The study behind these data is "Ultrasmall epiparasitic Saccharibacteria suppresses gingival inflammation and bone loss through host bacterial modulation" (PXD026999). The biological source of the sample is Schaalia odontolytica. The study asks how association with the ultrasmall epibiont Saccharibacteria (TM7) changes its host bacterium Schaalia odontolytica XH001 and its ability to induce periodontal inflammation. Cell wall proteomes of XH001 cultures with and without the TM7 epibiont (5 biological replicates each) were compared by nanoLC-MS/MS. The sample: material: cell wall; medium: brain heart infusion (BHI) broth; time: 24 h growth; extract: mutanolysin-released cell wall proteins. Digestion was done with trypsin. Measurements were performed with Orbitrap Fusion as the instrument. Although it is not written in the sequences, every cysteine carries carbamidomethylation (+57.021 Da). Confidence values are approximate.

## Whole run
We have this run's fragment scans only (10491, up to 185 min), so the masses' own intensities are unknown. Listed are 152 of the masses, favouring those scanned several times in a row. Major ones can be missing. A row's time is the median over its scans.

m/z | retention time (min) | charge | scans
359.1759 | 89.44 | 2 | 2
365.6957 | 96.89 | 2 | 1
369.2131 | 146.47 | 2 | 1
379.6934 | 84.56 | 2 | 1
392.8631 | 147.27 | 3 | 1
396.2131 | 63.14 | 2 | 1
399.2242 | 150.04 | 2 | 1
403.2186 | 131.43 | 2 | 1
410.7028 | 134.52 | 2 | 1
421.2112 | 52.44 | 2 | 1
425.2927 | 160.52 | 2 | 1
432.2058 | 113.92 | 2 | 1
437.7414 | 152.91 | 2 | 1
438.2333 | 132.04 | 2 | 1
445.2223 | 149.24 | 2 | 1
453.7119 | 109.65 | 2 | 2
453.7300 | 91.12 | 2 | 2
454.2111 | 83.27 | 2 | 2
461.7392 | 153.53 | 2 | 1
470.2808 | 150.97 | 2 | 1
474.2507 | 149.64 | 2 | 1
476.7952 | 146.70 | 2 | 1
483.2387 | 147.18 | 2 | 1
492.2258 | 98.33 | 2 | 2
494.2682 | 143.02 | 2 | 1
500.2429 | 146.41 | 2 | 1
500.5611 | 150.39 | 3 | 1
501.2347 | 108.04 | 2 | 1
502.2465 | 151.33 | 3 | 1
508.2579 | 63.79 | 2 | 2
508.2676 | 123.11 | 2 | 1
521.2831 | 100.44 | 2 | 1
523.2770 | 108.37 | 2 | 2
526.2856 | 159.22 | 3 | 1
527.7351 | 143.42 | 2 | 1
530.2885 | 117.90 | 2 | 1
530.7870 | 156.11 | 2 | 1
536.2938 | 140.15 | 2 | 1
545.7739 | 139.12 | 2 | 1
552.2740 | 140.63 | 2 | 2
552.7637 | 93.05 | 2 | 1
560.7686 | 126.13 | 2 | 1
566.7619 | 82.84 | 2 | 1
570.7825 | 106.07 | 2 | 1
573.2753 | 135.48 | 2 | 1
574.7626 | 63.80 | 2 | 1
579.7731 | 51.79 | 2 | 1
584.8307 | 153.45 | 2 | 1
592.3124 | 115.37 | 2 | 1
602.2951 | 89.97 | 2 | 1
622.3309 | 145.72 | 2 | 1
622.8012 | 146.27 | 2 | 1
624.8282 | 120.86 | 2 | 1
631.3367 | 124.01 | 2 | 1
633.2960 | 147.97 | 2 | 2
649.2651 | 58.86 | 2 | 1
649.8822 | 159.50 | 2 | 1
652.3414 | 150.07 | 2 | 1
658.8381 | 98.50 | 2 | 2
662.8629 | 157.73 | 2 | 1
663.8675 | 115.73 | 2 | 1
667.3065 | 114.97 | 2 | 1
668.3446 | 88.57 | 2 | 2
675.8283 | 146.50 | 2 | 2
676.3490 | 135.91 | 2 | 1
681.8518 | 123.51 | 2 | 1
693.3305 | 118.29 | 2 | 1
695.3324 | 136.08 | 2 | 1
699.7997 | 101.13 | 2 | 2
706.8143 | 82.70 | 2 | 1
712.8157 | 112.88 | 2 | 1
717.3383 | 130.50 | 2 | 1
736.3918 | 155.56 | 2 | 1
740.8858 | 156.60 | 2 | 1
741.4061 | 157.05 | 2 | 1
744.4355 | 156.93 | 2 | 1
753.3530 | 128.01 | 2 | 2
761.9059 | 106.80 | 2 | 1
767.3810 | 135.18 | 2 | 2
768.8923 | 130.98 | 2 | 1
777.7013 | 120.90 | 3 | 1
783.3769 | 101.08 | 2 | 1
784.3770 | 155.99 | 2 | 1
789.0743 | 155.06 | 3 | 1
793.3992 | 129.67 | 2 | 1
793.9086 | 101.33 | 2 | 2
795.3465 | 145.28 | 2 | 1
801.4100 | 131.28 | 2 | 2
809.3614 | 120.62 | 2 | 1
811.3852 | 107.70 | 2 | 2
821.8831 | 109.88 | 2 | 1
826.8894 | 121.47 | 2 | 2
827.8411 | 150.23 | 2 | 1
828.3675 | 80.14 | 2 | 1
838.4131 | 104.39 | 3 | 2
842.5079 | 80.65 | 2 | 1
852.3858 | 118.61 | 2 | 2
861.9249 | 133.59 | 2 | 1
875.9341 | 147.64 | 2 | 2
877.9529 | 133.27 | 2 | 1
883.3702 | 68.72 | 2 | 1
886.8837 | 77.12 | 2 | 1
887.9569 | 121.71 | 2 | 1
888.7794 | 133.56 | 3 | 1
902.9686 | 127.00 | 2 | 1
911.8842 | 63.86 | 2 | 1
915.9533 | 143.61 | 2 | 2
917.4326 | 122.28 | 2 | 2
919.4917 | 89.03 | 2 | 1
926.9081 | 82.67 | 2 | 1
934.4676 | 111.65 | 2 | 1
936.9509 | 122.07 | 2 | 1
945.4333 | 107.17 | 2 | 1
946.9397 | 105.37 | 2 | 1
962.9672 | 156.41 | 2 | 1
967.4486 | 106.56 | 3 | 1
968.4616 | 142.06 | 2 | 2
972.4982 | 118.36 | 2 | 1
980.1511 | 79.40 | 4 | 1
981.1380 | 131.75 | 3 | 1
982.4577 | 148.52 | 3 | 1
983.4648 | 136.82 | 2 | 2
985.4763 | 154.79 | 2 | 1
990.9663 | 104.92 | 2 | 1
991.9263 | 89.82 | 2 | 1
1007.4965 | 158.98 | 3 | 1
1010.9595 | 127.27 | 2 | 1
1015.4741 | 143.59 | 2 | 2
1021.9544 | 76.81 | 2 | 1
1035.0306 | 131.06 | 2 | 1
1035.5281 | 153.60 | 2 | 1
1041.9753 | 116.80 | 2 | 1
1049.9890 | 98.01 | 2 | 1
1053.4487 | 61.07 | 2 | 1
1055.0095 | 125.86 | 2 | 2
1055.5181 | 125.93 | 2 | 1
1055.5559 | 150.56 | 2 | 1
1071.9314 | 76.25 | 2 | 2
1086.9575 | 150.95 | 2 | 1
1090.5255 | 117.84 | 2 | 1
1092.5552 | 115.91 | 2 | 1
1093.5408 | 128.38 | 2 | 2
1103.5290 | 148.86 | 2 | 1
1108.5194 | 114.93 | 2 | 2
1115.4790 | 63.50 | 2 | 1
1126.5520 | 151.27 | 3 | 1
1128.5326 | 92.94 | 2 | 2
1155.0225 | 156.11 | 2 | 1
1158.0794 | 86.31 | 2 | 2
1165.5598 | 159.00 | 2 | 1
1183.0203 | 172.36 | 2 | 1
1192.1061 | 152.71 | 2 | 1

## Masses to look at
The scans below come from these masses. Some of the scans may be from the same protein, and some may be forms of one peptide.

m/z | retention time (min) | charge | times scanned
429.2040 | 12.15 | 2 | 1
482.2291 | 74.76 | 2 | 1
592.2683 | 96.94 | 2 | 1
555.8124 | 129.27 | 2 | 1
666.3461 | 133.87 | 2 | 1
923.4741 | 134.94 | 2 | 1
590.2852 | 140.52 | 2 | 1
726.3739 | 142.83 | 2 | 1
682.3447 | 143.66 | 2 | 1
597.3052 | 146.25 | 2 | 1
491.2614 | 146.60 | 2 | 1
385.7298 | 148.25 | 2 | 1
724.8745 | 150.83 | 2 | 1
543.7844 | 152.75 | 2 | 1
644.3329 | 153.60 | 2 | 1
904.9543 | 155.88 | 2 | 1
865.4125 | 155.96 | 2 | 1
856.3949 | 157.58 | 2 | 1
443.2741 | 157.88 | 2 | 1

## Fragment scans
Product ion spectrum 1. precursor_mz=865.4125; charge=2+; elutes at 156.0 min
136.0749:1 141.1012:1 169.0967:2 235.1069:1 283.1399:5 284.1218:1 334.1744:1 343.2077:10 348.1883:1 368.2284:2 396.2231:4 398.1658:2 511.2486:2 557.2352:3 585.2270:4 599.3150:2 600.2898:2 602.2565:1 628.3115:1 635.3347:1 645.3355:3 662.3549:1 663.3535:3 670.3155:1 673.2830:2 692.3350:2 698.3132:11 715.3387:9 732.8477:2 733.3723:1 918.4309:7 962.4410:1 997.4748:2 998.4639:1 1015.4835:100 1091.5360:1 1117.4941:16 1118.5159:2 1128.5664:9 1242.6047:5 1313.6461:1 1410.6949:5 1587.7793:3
Best candidate: GFDPANLPPEFSDPAR 0.99
Source protein: Hydrolase (APY09_09835, A0A0V8RQQ0)
Ion assignments: {"141.1012": "internal PA-CO", "169.0967": "internal PA", "235.1069": "internal FS", "283.1399": "internal PAN", "284.1218": "internal DPA", "343.2077": "y3", "396.2231": "internal PANL", "398.1658": "internal DPAN", "585.2270": "b6-NH3", "602.2565": "b6", "673.2830": "internal PPEFSD", "692.3350": "y6", "698.3132": "b7-NH3", "715.3387": "b7", "918.4309": "y8", "997.4748": "y9-H2O", "998.4639": "y9-NH3", "1015.4835": "y9", "1128.5664": "y10", "1242.6047": "y11", "1313.6461": "y12", "1410.6949": "y13"}

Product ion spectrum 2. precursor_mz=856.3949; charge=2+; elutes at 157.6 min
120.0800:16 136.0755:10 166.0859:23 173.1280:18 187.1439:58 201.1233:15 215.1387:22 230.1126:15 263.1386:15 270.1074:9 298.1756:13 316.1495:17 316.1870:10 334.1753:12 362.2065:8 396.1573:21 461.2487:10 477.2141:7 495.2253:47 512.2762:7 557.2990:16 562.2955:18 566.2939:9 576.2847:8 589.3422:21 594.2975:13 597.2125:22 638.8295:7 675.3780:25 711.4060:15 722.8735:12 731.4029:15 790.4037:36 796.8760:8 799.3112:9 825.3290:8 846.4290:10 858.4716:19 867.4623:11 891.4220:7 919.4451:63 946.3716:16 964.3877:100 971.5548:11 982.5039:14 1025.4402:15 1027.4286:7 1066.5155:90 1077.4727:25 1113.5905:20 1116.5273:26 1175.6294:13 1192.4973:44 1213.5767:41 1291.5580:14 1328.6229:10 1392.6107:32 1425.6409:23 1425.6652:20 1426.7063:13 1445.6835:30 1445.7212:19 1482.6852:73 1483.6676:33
Best candidate: TQGPDFFEDLTSQAR 0.90
Source protein: Phosphate transport regulator (Distant homolog of PhoU) (NCTC9935_00942, A0A2X0U2P7)
Ion assignments: {"120.0800": "F immonium", "230.1126": "b2", "270.1074": "b3-NH3", "461.2487": "y4", "562.2955": "y5", "675.3780": "y6", "790.4037": "y7", "796.8760": "y14-H2O^2+", "919.4451": "y8", "1066.5155": "y9", "1213.5767": "y10", "1328.6229": "y11", "1425.6652": "y12", "1482.6852": "y13"}

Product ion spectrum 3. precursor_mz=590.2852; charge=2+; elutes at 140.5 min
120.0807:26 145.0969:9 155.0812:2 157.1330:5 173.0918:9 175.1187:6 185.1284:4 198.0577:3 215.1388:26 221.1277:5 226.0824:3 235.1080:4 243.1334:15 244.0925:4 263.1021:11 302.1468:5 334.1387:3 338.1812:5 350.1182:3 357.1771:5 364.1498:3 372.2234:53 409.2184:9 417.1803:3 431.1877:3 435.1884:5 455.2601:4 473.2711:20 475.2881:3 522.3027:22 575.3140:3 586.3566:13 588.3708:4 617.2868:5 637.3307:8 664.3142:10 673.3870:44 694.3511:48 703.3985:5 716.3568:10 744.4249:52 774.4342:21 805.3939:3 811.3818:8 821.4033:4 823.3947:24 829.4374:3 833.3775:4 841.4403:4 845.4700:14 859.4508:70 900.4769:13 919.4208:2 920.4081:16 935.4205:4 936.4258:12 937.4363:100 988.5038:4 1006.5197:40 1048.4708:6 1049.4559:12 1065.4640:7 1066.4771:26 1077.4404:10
Best candidate: LENEGDLAYR 0.99
Source protein: Phosphate transport regulator (Distant homolog of PhoU) (NCTC9935_00942, A0A2X0U2P7)
Ion assignments: {"175.1187": "y1", "215.1388": "a2", "243.1334": "b2", "338.1812": "y2", "357.1771": "b3", "409.2184": "y3", "522.3027": "y4", "637.3307": "y5", "694.3511": "y6", "823.3947": "y7", "919.4208": "y8-H2O", "920.4081": "y8-NH3", "937.4363": "y8", "1048.4708": "y9-H2O", "1049.4559": "y9-NH3", "1066.4771": "y9"}

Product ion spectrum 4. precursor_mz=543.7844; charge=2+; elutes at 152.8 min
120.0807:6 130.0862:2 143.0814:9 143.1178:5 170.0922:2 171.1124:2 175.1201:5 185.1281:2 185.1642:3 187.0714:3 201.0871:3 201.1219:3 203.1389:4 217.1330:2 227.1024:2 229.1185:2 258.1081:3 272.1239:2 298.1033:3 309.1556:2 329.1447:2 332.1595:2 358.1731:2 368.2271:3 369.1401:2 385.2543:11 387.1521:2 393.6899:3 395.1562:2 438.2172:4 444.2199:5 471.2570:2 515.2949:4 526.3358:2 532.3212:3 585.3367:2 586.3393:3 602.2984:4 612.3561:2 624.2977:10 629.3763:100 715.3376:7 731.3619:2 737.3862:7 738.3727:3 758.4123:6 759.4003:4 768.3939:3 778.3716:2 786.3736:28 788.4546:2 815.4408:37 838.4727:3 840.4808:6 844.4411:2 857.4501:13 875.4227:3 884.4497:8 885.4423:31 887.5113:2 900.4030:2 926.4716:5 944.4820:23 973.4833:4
Best candidate: AAEGEPFPIR 0.99
Source protein: Alpha-1,4-glucan:maltose-1-phosphate maltosyltransferase (glgE, A0A0V8RTA8)
Ion assignments: {"120.0807": "F immonium", "143.0814": "b2", "175.1201": "y1", "187.0714": "internal EG", "201.0871": "internal AE", "227.1024": "internal EP", "258.1081": "internal AEG", "272.1239": "b3", "329.1447": "b4", "368.2271": "y3-NH3", "385.2543": "y3", "387.1521": "internal AEGE", "515.2949": "y4-NH3", "532.3212": "y4", "629.3763": "y5", "758.4123": "y6", "815.4408": "y7", "926.4716": "y8-H2O", "944.4820": "y8"}

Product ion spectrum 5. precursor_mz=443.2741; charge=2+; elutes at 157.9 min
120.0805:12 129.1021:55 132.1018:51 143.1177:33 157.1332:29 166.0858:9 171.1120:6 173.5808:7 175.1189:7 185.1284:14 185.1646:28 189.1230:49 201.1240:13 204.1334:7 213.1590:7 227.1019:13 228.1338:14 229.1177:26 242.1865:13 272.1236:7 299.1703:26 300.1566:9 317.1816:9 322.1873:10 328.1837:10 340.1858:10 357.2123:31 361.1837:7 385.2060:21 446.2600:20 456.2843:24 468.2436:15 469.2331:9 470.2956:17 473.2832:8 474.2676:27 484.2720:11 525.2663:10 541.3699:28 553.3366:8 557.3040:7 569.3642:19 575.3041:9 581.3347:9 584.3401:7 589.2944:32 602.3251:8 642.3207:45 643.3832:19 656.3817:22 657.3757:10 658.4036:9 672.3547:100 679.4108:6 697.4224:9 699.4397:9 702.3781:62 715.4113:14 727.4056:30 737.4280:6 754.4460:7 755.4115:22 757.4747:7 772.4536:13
Best candidate: LKDIVQGL 0.99
Source protein: Phosphate transport regulator (Distant homolog of PhoU) (NCTC9935_00942, A0A2X0U2P7)
Ion assignments: {"132.1018": "y1", "171.1120": "y2-H2O", "189.1230": "y2", "242.1865": "b2", "299.1703": "y3-H2O", "300.1566": "y3-NH3", "317.1816": "y3", "328.1837": "internal DIV", "340.1858": "b3-NH3", "357.2123": "b3", "456.2843": "internal KDIV", "470.2956": "b4", "541.3699": "a5", "569.3642": "b5", "679.4108": "b6-H2O", "697.4224": "b6", "754.4460": "b7", "772.4536": "y7"}

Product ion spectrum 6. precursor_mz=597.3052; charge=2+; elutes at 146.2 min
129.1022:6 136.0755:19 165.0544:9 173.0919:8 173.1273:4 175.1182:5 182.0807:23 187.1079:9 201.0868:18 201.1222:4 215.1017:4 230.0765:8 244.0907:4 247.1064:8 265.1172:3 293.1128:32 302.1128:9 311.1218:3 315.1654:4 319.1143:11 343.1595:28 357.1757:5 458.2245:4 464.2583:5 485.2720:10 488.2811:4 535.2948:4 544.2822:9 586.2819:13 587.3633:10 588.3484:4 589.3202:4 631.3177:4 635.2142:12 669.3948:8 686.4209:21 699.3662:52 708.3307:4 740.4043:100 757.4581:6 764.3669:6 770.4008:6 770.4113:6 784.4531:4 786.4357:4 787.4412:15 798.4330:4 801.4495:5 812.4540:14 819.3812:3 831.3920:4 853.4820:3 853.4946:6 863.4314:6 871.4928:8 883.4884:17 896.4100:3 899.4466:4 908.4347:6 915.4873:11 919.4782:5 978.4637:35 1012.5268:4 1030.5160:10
Best candidate: DVKDQIIAEY 0.99
Source protein: Small ribosomal subunit protein uS15 (rpsO, A0A2X0U424)
Ion assignments: {"136.0755": "Y immonium", "182.0807": "y1", "187.1079": "a2", "215.1017": "b2", "293.1128": "y2-H2O", "311.1218": "y2", "357.1757": "internal DQI", "458.2245": "b4", "485.2720": "internal KDQI", "586.2819": "b5", "699.3662": "b6", "784.4531": "a7", "812.4540": "b7", "883.4884": "b8", "1012.5268": "b9"}

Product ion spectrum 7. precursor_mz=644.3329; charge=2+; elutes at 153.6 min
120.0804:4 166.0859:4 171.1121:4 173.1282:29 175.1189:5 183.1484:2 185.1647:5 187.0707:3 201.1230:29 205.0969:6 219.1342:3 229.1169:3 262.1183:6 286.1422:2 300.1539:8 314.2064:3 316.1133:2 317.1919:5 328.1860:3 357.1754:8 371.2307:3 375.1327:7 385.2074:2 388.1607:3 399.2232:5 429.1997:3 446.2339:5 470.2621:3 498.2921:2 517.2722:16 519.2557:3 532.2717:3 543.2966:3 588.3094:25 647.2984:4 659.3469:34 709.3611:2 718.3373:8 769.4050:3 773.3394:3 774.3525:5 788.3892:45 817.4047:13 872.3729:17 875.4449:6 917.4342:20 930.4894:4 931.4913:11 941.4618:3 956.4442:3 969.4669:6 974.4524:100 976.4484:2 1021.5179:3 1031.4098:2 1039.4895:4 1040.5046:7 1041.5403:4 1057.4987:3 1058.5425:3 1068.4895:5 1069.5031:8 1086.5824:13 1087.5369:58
Best candidate: SILGEEAAAEAAR 0.99
Source protein: Hydrolase (APY09_09835, A0A0V8RQQ0)
Ion assignments: {"171.1121": "internal LG", "173.1282": "a2", "175.1189": "y1", "187.0707": "internal GE", "201.1230": "b2", "286.1422": "y6-NH3^2+", "300.1539": "internal LGE", "314.2064": "b3", "316.1133": "internal GEE", "317.1919": "y3", "371.2307": "b4", "429.1997": "internal LGEE", "446.2339": "y4", "517.2722": "y5", "588.3094": "y6", "659.3469": "y7", "788.3892": "y8", "917.4342": "y9", "956.4442": "y10-H2O", "974.4524": "y10", "1087.5369": "y11"}

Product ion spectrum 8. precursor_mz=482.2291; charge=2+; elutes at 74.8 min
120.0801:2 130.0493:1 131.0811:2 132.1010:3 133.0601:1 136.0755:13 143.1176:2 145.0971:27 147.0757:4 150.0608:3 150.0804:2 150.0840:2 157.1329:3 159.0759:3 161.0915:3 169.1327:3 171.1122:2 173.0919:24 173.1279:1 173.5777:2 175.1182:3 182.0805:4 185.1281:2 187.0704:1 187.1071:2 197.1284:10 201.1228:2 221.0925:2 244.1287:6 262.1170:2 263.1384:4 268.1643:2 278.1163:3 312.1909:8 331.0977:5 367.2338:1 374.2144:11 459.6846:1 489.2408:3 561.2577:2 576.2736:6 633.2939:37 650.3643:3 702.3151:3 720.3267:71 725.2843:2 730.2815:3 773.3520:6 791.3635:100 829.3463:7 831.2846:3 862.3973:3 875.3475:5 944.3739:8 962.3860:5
Best candidate: TAASGSDAQR 0.99
Source protein: Aminopeptidase N (APY09_08695, A0A0V8RQX3)
Ion assignments: {"131.0811": "internal AS-CO", "145.0971": "a2", "159.0759": "internal AS", "173.0919": "b2", "175.1182": "y1", "187.0704": "internal DA", "244.1287": "b3", "374.2144": "y3", "489.2408": "y4", "576.2736": "y5", "633.2939": "y6", "702.3151": "y7-H2O", "720.3267": "y7", "773.3520": "y8-H2O", "791.3635": "y8", "862.3973": "y9"}

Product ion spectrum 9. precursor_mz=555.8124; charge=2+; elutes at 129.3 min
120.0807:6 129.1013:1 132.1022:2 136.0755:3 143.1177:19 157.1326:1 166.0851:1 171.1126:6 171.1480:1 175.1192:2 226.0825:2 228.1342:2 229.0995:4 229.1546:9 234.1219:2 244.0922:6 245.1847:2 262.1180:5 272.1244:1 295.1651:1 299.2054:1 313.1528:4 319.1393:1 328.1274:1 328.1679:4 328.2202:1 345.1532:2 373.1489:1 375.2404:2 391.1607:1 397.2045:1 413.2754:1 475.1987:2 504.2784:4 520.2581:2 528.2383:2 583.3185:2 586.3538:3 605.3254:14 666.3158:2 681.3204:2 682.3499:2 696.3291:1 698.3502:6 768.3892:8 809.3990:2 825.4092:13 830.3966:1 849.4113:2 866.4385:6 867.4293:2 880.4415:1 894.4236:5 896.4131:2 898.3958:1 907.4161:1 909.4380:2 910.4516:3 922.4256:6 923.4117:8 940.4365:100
Best candidate: AVQGNLDPALL 0.75; or none of these 0.25
Source protein: Uroporphyrinogen decarboxylase (hemE, A0A0V8RZF0), if the peptide is right
Ion assignments: {"132.1022": "y1", "143.1177": "a2", "171.1126": "b2", "245.1847": "y2", "413.2754": "y4", "583.3185": "b6", "681.3204": "b7-NH3", "698.3502": "b7", "849.4113": "b9-NH3", "866.4385": "b9"}

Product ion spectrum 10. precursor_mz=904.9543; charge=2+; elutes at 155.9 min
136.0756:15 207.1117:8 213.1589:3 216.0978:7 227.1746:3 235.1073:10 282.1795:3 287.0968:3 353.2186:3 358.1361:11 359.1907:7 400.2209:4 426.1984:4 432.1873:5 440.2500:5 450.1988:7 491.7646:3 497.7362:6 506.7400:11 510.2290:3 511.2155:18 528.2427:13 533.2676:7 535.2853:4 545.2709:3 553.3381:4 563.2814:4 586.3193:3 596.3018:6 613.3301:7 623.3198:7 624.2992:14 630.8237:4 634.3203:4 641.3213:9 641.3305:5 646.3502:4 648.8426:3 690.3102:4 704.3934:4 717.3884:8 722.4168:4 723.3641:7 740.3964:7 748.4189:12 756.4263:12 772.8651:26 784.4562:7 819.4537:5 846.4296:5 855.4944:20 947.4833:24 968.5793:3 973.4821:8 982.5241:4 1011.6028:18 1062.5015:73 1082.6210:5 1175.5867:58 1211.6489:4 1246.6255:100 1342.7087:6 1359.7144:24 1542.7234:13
Best candidate: YASQIAIDTEAISEAAR 0.99
Source protein: Hydrolase (APY09_09835, A0A0V8RQQ0)
Ion assignments: {"136.0756": "Y immonium", "207.1117": "a2", "216.0978": "internal SQ", "235.1073": "b2", "400.2209": "internal ASQI", "432.1873": "b4-H2O", "450.1988": "b4", "533.2676": "y5", "535.2853": "a5", "545.2709": "b5-H2O", "563.2814": "b5", "634.3203": "b6", "646.3502": "y6", "717.3884": "y7", "846.4296": "y8", "947.4833": "y9", "1062.5015": "y10", "1175.5867": "y11", "1246.6255": "y12", "1359.7144": "y13"}

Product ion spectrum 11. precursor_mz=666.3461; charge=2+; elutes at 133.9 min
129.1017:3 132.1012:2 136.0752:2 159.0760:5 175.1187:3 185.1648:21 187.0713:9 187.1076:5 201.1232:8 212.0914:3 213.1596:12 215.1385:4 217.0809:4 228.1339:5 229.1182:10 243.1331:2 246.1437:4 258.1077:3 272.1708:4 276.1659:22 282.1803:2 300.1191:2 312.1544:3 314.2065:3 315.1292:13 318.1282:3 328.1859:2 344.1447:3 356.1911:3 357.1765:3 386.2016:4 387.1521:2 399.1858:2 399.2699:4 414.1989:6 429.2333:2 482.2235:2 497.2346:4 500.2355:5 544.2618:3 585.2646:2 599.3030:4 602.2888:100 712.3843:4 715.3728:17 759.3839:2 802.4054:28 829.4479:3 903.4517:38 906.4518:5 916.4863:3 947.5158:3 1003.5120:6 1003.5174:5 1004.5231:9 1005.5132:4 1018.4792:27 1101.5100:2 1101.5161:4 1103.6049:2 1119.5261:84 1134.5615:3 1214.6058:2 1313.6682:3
Best candidate: VLTDTSIPNDTR 0.99
Source protein: Aminopeptidase N (APY09_08695, A0A0V8RQX3)
Ion assignments: {"175.1187": "y1", "185.1648": "a2", "201.1232": "internal SI", "213.1596": "b2", "215.1385": "internal LT", "217.0809": "internal TD", "276.1659": "y2", "300.1191": "internal TDT-H2O", "314.2065": "b3", "318.1282": "internal TDT", "429.2333": "b4", "585.2646": "y5-NH3", "599.3030": "b6-H2O", "602.2888": "y5", "712.3843": "b7-H2O", "715.3728": "y6", "802.4054": "y7", "903.4517": "y8", "1018.4792": "y9", "1101.5161": "y10-H2O", "1119.5261": "y10", "1214.6058": "y11-H2O"}

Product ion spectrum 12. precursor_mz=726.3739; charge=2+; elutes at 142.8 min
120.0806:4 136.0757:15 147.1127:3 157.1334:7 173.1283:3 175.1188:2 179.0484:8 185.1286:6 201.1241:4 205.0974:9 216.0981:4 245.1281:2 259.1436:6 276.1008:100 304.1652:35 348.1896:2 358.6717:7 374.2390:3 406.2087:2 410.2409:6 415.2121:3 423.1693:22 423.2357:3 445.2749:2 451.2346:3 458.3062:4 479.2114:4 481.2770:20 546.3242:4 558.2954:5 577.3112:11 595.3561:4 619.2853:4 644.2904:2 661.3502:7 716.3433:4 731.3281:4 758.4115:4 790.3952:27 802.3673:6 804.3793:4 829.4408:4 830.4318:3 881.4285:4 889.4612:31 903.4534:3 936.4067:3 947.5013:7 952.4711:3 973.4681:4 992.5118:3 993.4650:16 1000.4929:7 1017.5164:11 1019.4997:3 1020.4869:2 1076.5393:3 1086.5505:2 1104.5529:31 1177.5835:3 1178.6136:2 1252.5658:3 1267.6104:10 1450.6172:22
Best candidate: ALYSQVEDTAGAVK 0.99
Source protein: DUF4191 family protein (FOC40_06430, A0A857A9C1)
Ion assignments: {"136.0757": "Y immonium", "147.1127": "y1", "157.1334": "a2", "185.1286": "b2", "348.1896": "b3", "374.2390": "y4", "445.2749": "y5", "546.3242": "y6", "661.3502": "y7", "790.3952": "y8", "889.4612": "y9", "1000.4929": "y10-NH3", "1017.5164": "y10", "1086.5505": "y11-H2O", "1104.5529": "y11", "1267.6104": "y12"}

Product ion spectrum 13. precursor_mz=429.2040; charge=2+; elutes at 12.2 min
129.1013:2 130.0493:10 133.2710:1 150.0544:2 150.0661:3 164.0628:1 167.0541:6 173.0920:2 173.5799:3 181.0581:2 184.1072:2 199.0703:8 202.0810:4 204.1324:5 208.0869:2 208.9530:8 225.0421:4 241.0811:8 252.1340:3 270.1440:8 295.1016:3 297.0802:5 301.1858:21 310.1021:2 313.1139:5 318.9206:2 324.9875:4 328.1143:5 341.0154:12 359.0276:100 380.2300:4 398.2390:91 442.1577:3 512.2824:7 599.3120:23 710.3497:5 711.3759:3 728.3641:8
Best candidate: (ac)-SESNPPGK 0.98
Source protein: DUF4191 family protein (FOC40_06430, A0A857A9C1)
Ion assignments: {"129.1013": "y1-H2O", "130.0493": "b1", "202.0810": "internal SN", "204.1324": "y2", "241.0811": "b2-H2O", "252.1340": "internal PPG", "301.1858": "y3", "328.1143": "b3-H2O", "380.2300": "y4-H2O", "398.2390": "y4", "442.1577": "b4-H2O", "512.2824": "y5", "599.3120": "y6", "710.3497": "y7-H2O", "728.3641": "y7"}

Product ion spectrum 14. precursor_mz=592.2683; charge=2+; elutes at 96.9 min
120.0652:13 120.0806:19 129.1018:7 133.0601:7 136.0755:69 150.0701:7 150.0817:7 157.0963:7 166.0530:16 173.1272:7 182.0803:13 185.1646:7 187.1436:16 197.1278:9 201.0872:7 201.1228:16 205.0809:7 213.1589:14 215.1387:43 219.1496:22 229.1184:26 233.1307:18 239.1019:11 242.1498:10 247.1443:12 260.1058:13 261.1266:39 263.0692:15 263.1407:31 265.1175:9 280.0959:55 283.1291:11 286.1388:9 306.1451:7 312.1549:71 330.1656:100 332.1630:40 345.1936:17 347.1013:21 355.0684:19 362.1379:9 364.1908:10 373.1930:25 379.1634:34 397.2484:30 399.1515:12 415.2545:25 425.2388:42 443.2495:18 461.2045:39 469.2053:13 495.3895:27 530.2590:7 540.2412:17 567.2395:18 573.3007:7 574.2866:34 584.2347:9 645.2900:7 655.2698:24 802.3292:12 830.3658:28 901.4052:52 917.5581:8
Best candidate: FVDPADGQAYT 0.85; or none of these 0.15
Source protein: Aminopeptidase N (APY09_08695, A0A0V8RQX3)
Ion assignments: {"120.0652": "y1", "120.0806": "F immonium", "136.0755": "Y immonium", "219.1496": "a2", "247.1443": "b2", "265.1175": "y2-H2O", "283.1291": "y2", "530.2590": "b5", "645.2900": "b6", "830.3658": "b8", "901.4052": "b9"}

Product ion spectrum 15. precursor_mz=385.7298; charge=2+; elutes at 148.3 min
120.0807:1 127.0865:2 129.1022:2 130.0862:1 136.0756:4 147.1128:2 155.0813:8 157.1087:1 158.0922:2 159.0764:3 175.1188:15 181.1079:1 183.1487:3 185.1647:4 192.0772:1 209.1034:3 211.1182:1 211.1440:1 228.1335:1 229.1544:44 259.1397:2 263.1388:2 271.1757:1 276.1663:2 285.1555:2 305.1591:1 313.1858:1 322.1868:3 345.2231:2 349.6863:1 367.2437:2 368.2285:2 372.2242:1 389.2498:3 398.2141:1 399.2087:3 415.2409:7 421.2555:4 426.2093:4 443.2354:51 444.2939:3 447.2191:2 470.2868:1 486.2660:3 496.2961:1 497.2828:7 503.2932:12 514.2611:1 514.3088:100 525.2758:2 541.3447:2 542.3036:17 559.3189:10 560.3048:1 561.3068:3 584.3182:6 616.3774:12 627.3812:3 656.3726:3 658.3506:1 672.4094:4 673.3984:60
Best candidate: PGLNLTR 0.99
Source protein: Aminopeptidase N (APY09_08695, A0A0V8RQX3)
Ion assignments: {"127.0865": "a2", "155.0813": "b2", "157.1087": "y1-H2O", "158.0922": "y1-NH3", "175.1188": "y1", "259.1397": "y2-NH3", "276.1663": "y2", "285.1555": "internal GLN", "372.2242": "y3-NH3", "389.2498": "y3", "486.2660": "y4-NH3", "503.2932": "y4", "616.3774": "y5", "656.3726": "y6-NH3", "673.3984": "y6"}

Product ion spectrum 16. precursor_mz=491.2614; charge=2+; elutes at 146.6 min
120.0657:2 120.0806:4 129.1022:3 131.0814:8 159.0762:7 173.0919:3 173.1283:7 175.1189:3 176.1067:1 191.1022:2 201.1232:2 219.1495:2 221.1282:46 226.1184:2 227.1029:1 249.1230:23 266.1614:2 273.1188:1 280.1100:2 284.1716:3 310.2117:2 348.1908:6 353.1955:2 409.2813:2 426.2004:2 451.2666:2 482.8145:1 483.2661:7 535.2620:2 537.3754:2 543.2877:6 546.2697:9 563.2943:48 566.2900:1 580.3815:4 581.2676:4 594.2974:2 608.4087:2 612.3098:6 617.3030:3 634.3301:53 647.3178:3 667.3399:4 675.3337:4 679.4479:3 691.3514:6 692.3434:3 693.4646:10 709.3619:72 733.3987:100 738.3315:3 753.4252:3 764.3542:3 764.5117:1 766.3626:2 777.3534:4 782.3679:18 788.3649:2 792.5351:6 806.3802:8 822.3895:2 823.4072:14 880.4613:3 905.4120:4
Best candidate: TFVAPQYR 0.98
Source protein: Aminopeptidase N (APY09_08695, A0A0V8RQX3)
Ion assignments: {"120.0806": "F immonium", "175.1189": "y1", "221.1282": "a2", "226.1184": "internal PQ", "249.1230": "b2", "348.1908": "b3", "546.2697": "y4-NH3", "563.2943": "y4", "617.3030": "y5-NH3", "634.3301": "y5", "733.3987": "y6", "880.4613": "y7"}

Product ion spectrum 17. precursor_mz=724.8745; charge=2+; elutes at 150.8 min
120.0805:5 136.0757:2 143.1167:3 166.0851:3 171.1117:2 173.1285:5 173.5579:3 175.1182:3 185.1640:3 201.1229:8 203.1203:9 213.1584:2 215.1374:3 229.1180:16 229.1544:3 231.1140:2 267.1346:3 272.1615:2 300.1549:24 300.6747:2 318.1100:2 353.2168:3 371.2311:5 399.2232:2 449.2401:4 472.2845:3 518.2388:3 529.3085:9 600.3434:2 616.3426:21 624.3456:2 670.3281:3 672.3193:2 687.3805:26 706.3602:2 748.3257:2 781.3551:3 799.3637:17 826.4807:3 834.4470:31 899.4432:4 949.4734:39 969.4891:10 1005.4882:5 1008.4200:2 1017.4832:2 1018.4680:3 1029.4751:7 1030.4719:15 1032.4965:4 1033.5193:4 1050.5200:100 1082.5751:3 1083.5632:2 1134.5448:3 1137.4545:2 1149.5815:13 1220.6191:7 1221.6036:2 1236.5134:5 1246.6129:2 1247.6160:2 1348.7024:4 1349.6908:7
Best candidate: LDAVTDFASGPVTR 0.99
Source protein: Hydrolase (APY09_09835, A0A0V8RQQ0)
Ion assignments: {"120.0805": "F immonium", "143.1167": "internal AV-CO", "171.1117": "internal AV", "175.1182": "y1", "201.1229": "a2", "229.1180": "b2", "272.1615": "a3", "300.1549": "b3", "371.2311": "a4", "399.2232": "b4", "472.2845": "y4", "529.3085": "y5", "616.3426": "y6", "687.3805": "y7", "834.4470": "y8", "949.4734": "y9", "1050.5200": "y10", "1149.5815": "y11", "1220.6191": "y12"}

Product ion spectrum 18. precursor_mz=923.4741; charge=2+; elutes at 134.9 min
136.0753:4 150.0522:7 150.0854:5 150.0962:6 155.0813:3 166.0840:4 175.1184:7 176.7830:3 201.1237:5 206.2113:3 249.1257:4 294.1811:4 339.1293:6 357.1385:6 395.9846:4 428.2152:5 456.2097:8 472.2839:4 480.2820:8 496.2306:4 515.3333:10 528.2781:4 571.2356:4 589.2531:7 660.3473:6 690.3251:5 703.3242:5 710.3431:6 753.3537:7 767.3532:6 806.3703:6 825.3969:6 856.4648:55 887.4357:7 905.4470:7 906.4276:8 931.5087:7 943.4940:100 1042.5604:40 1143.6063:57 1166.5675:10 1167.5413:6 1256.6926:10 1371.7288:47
Best candidate: DGTTVDLTVSPVTGAQGAR as its M+1 isotope 0.90
Source protein: Peptidase M50 (APY09_07200, A0A0V8RTB8)
Ion assignments: {"175.1184": "y1", "201.1237": "internal TV", "357.1385": "b4-H2O", "456.2097": "b5-H2O", "571.2356": "b6-H2O", "589.2531": "b6", "660.3473": "y7", "856.4648": "y9", "943.4940": "y10", "1042.5604": "y11", "1143.6063": "y12", "1256.6926": "y13", "1371.7288": "y14"}

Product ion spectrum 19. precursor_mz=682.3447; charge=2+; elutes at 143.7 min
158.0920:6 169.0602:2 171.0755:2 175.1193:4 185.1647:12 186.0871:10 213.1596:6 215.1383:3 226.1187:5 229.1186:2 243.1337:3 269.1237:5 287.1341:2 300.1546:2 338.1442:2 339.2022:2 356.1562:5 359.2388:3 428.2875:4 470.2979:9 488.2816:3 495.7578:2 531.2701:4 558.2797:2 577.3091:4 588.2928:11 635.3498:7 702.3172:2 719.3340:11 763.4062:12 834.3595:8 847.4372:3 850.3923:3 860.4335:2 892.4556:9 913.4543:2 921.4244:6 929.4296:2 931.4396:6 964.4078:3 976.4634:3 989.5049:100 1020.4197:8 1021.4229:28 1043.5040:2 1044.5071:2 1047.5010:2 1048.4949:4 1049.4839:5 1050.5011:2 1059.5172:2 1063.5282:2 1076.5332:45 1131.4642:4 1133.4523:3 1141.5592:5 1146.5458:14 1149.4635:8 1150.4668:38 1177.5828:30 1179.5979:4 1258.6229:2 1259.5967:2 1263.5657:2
Best candidate: NATSPEQFEAIR as its M+1 isotope 0.90
Source protein: Aminopeptidase N (APY09_08695, A0A0V8RQX3)
Ion assignments: {"158.0920": "a2", "169.0602": "b2-NH3", "175.1193": "y1", "186.0871": "b2", "269.1237": "b3-H2O", "287.1341": "b3", "356.1562": "b4-H2O", "359.2388": "y3", "488.2816": "y4", "635.3498": "y5", "763.4062": "y6", "892.4556": "y7", "989.5049": "y8", "1059.5172": "y9-NH3", "1076.5332": "y9", "1177.5828": "y10"}

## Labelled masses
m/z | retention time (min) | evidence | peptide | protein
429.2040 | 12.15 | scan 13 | (ac)-SESNPPGK | DUF4191 family protein (A0A857A9C1)
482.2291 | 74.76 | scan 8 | TAASGSDAQR | Aminopeptidase N (A0A0V8RQX3)
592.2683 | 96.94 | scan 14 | FVDPADGQAYT | Aminopeptidase N (A0A0V8RQX3)
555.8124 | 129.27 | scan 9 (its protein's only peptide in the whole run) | AVQGNLDPALL (uncertain) | hemE, if the peptide is right (rests on one peptide)
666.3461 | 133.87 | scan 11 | VLTDTSIPNDTR | Aminopeptidase N (A0A0V8RQX3)
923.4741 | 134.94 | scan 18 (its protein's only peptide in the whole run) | DGTTVDLTVSPVTGAQGAR as its M+1 isotope | Peptidase M50 (A0A0V8RTB8) (rests on one peptide)
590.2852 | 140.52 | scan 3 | LENEGDLAYR | Phosphate transport regulator (Distant homolog of PhoU) (A0A2X0U2P7)
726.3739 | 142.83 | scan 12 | ALYSQVEDTAGAVK | DUF4191 family protein (A0A857A9C1)
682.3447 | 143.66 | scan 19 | NATSPEQFEAIR as its M+1 isotope | Aminopeptidase N (A0A0V8RQX3)
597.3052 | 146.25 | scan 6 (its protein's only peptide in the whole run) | DVKDQIIAEY | rpsO (rests on one peptide)
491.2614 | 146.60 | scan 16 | TFVAPQYR | Aminopeptidase N (A0A0V8RQX3)
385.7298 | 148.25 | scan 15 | PGLNLTR | Aminopeptidase N (A0A0V8RQX3)
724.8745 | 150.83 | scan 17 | LDAVTDFASGPVTR | Hydrolase (A0A0V8RQQ0)
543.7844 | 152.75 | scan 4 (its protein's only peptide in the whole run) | AAEGEPFPIR | glgE (rests on one peptide)
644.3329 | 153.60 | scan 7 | SILGEEAAAEAAR | Hydrolase (A0A0V8RQQ0)
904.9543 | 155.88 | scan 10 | YASQIAIDTEAISEAAR | Hydrolase (A0A0V8RQQ0)
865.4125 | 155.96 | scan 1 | GFDPANLPPEFSDPAR | Hydrolase (A0A0V8RQQ0)
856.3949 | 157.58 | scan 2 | TQGPDFFEDLTSQAR | Phosphate transport regulator (Distant homolog of PhoU) (A0A2X0U2P7)
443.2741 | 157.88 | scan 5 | LKDIVQGL | Phosphate transport regulator (Distant homolog of PhoU) (A0A2X0U2P7)

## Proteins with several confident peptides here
- Scans 1, 7, 10 and 17: 4 peptides of Hydrolase (APY09_09835, A0A0V8RQQ0). These scans cover residues 16-28, 34-49, 108-121 and 278-294 of its 488 residues.
- Scans 2, 3 and 5: 3 peptides of Phosphate transport regulator (Distant homolog of PhoU) (NCTC9935_00942, A0A2X0U2P7). These scans cover residues 18-32, 164-173 and 192-199 of its 221 residues.
- Scans 8, 11, 14, 15, 16 and 19: 6 peptides of Aminopeptidase N (APY09_08695, A0A0V8RQX3). These scans cover residues 2-8, 112-122, 614-621, 638-647, 656-667 and 740-751 of its 854 residues.
- Scans 12 and 13: 2 peptides of DUF4191 family protein (FOC40_06430, A0A857A9C1). These scans cover residues 2-9 and 82-95 of its 230 residues.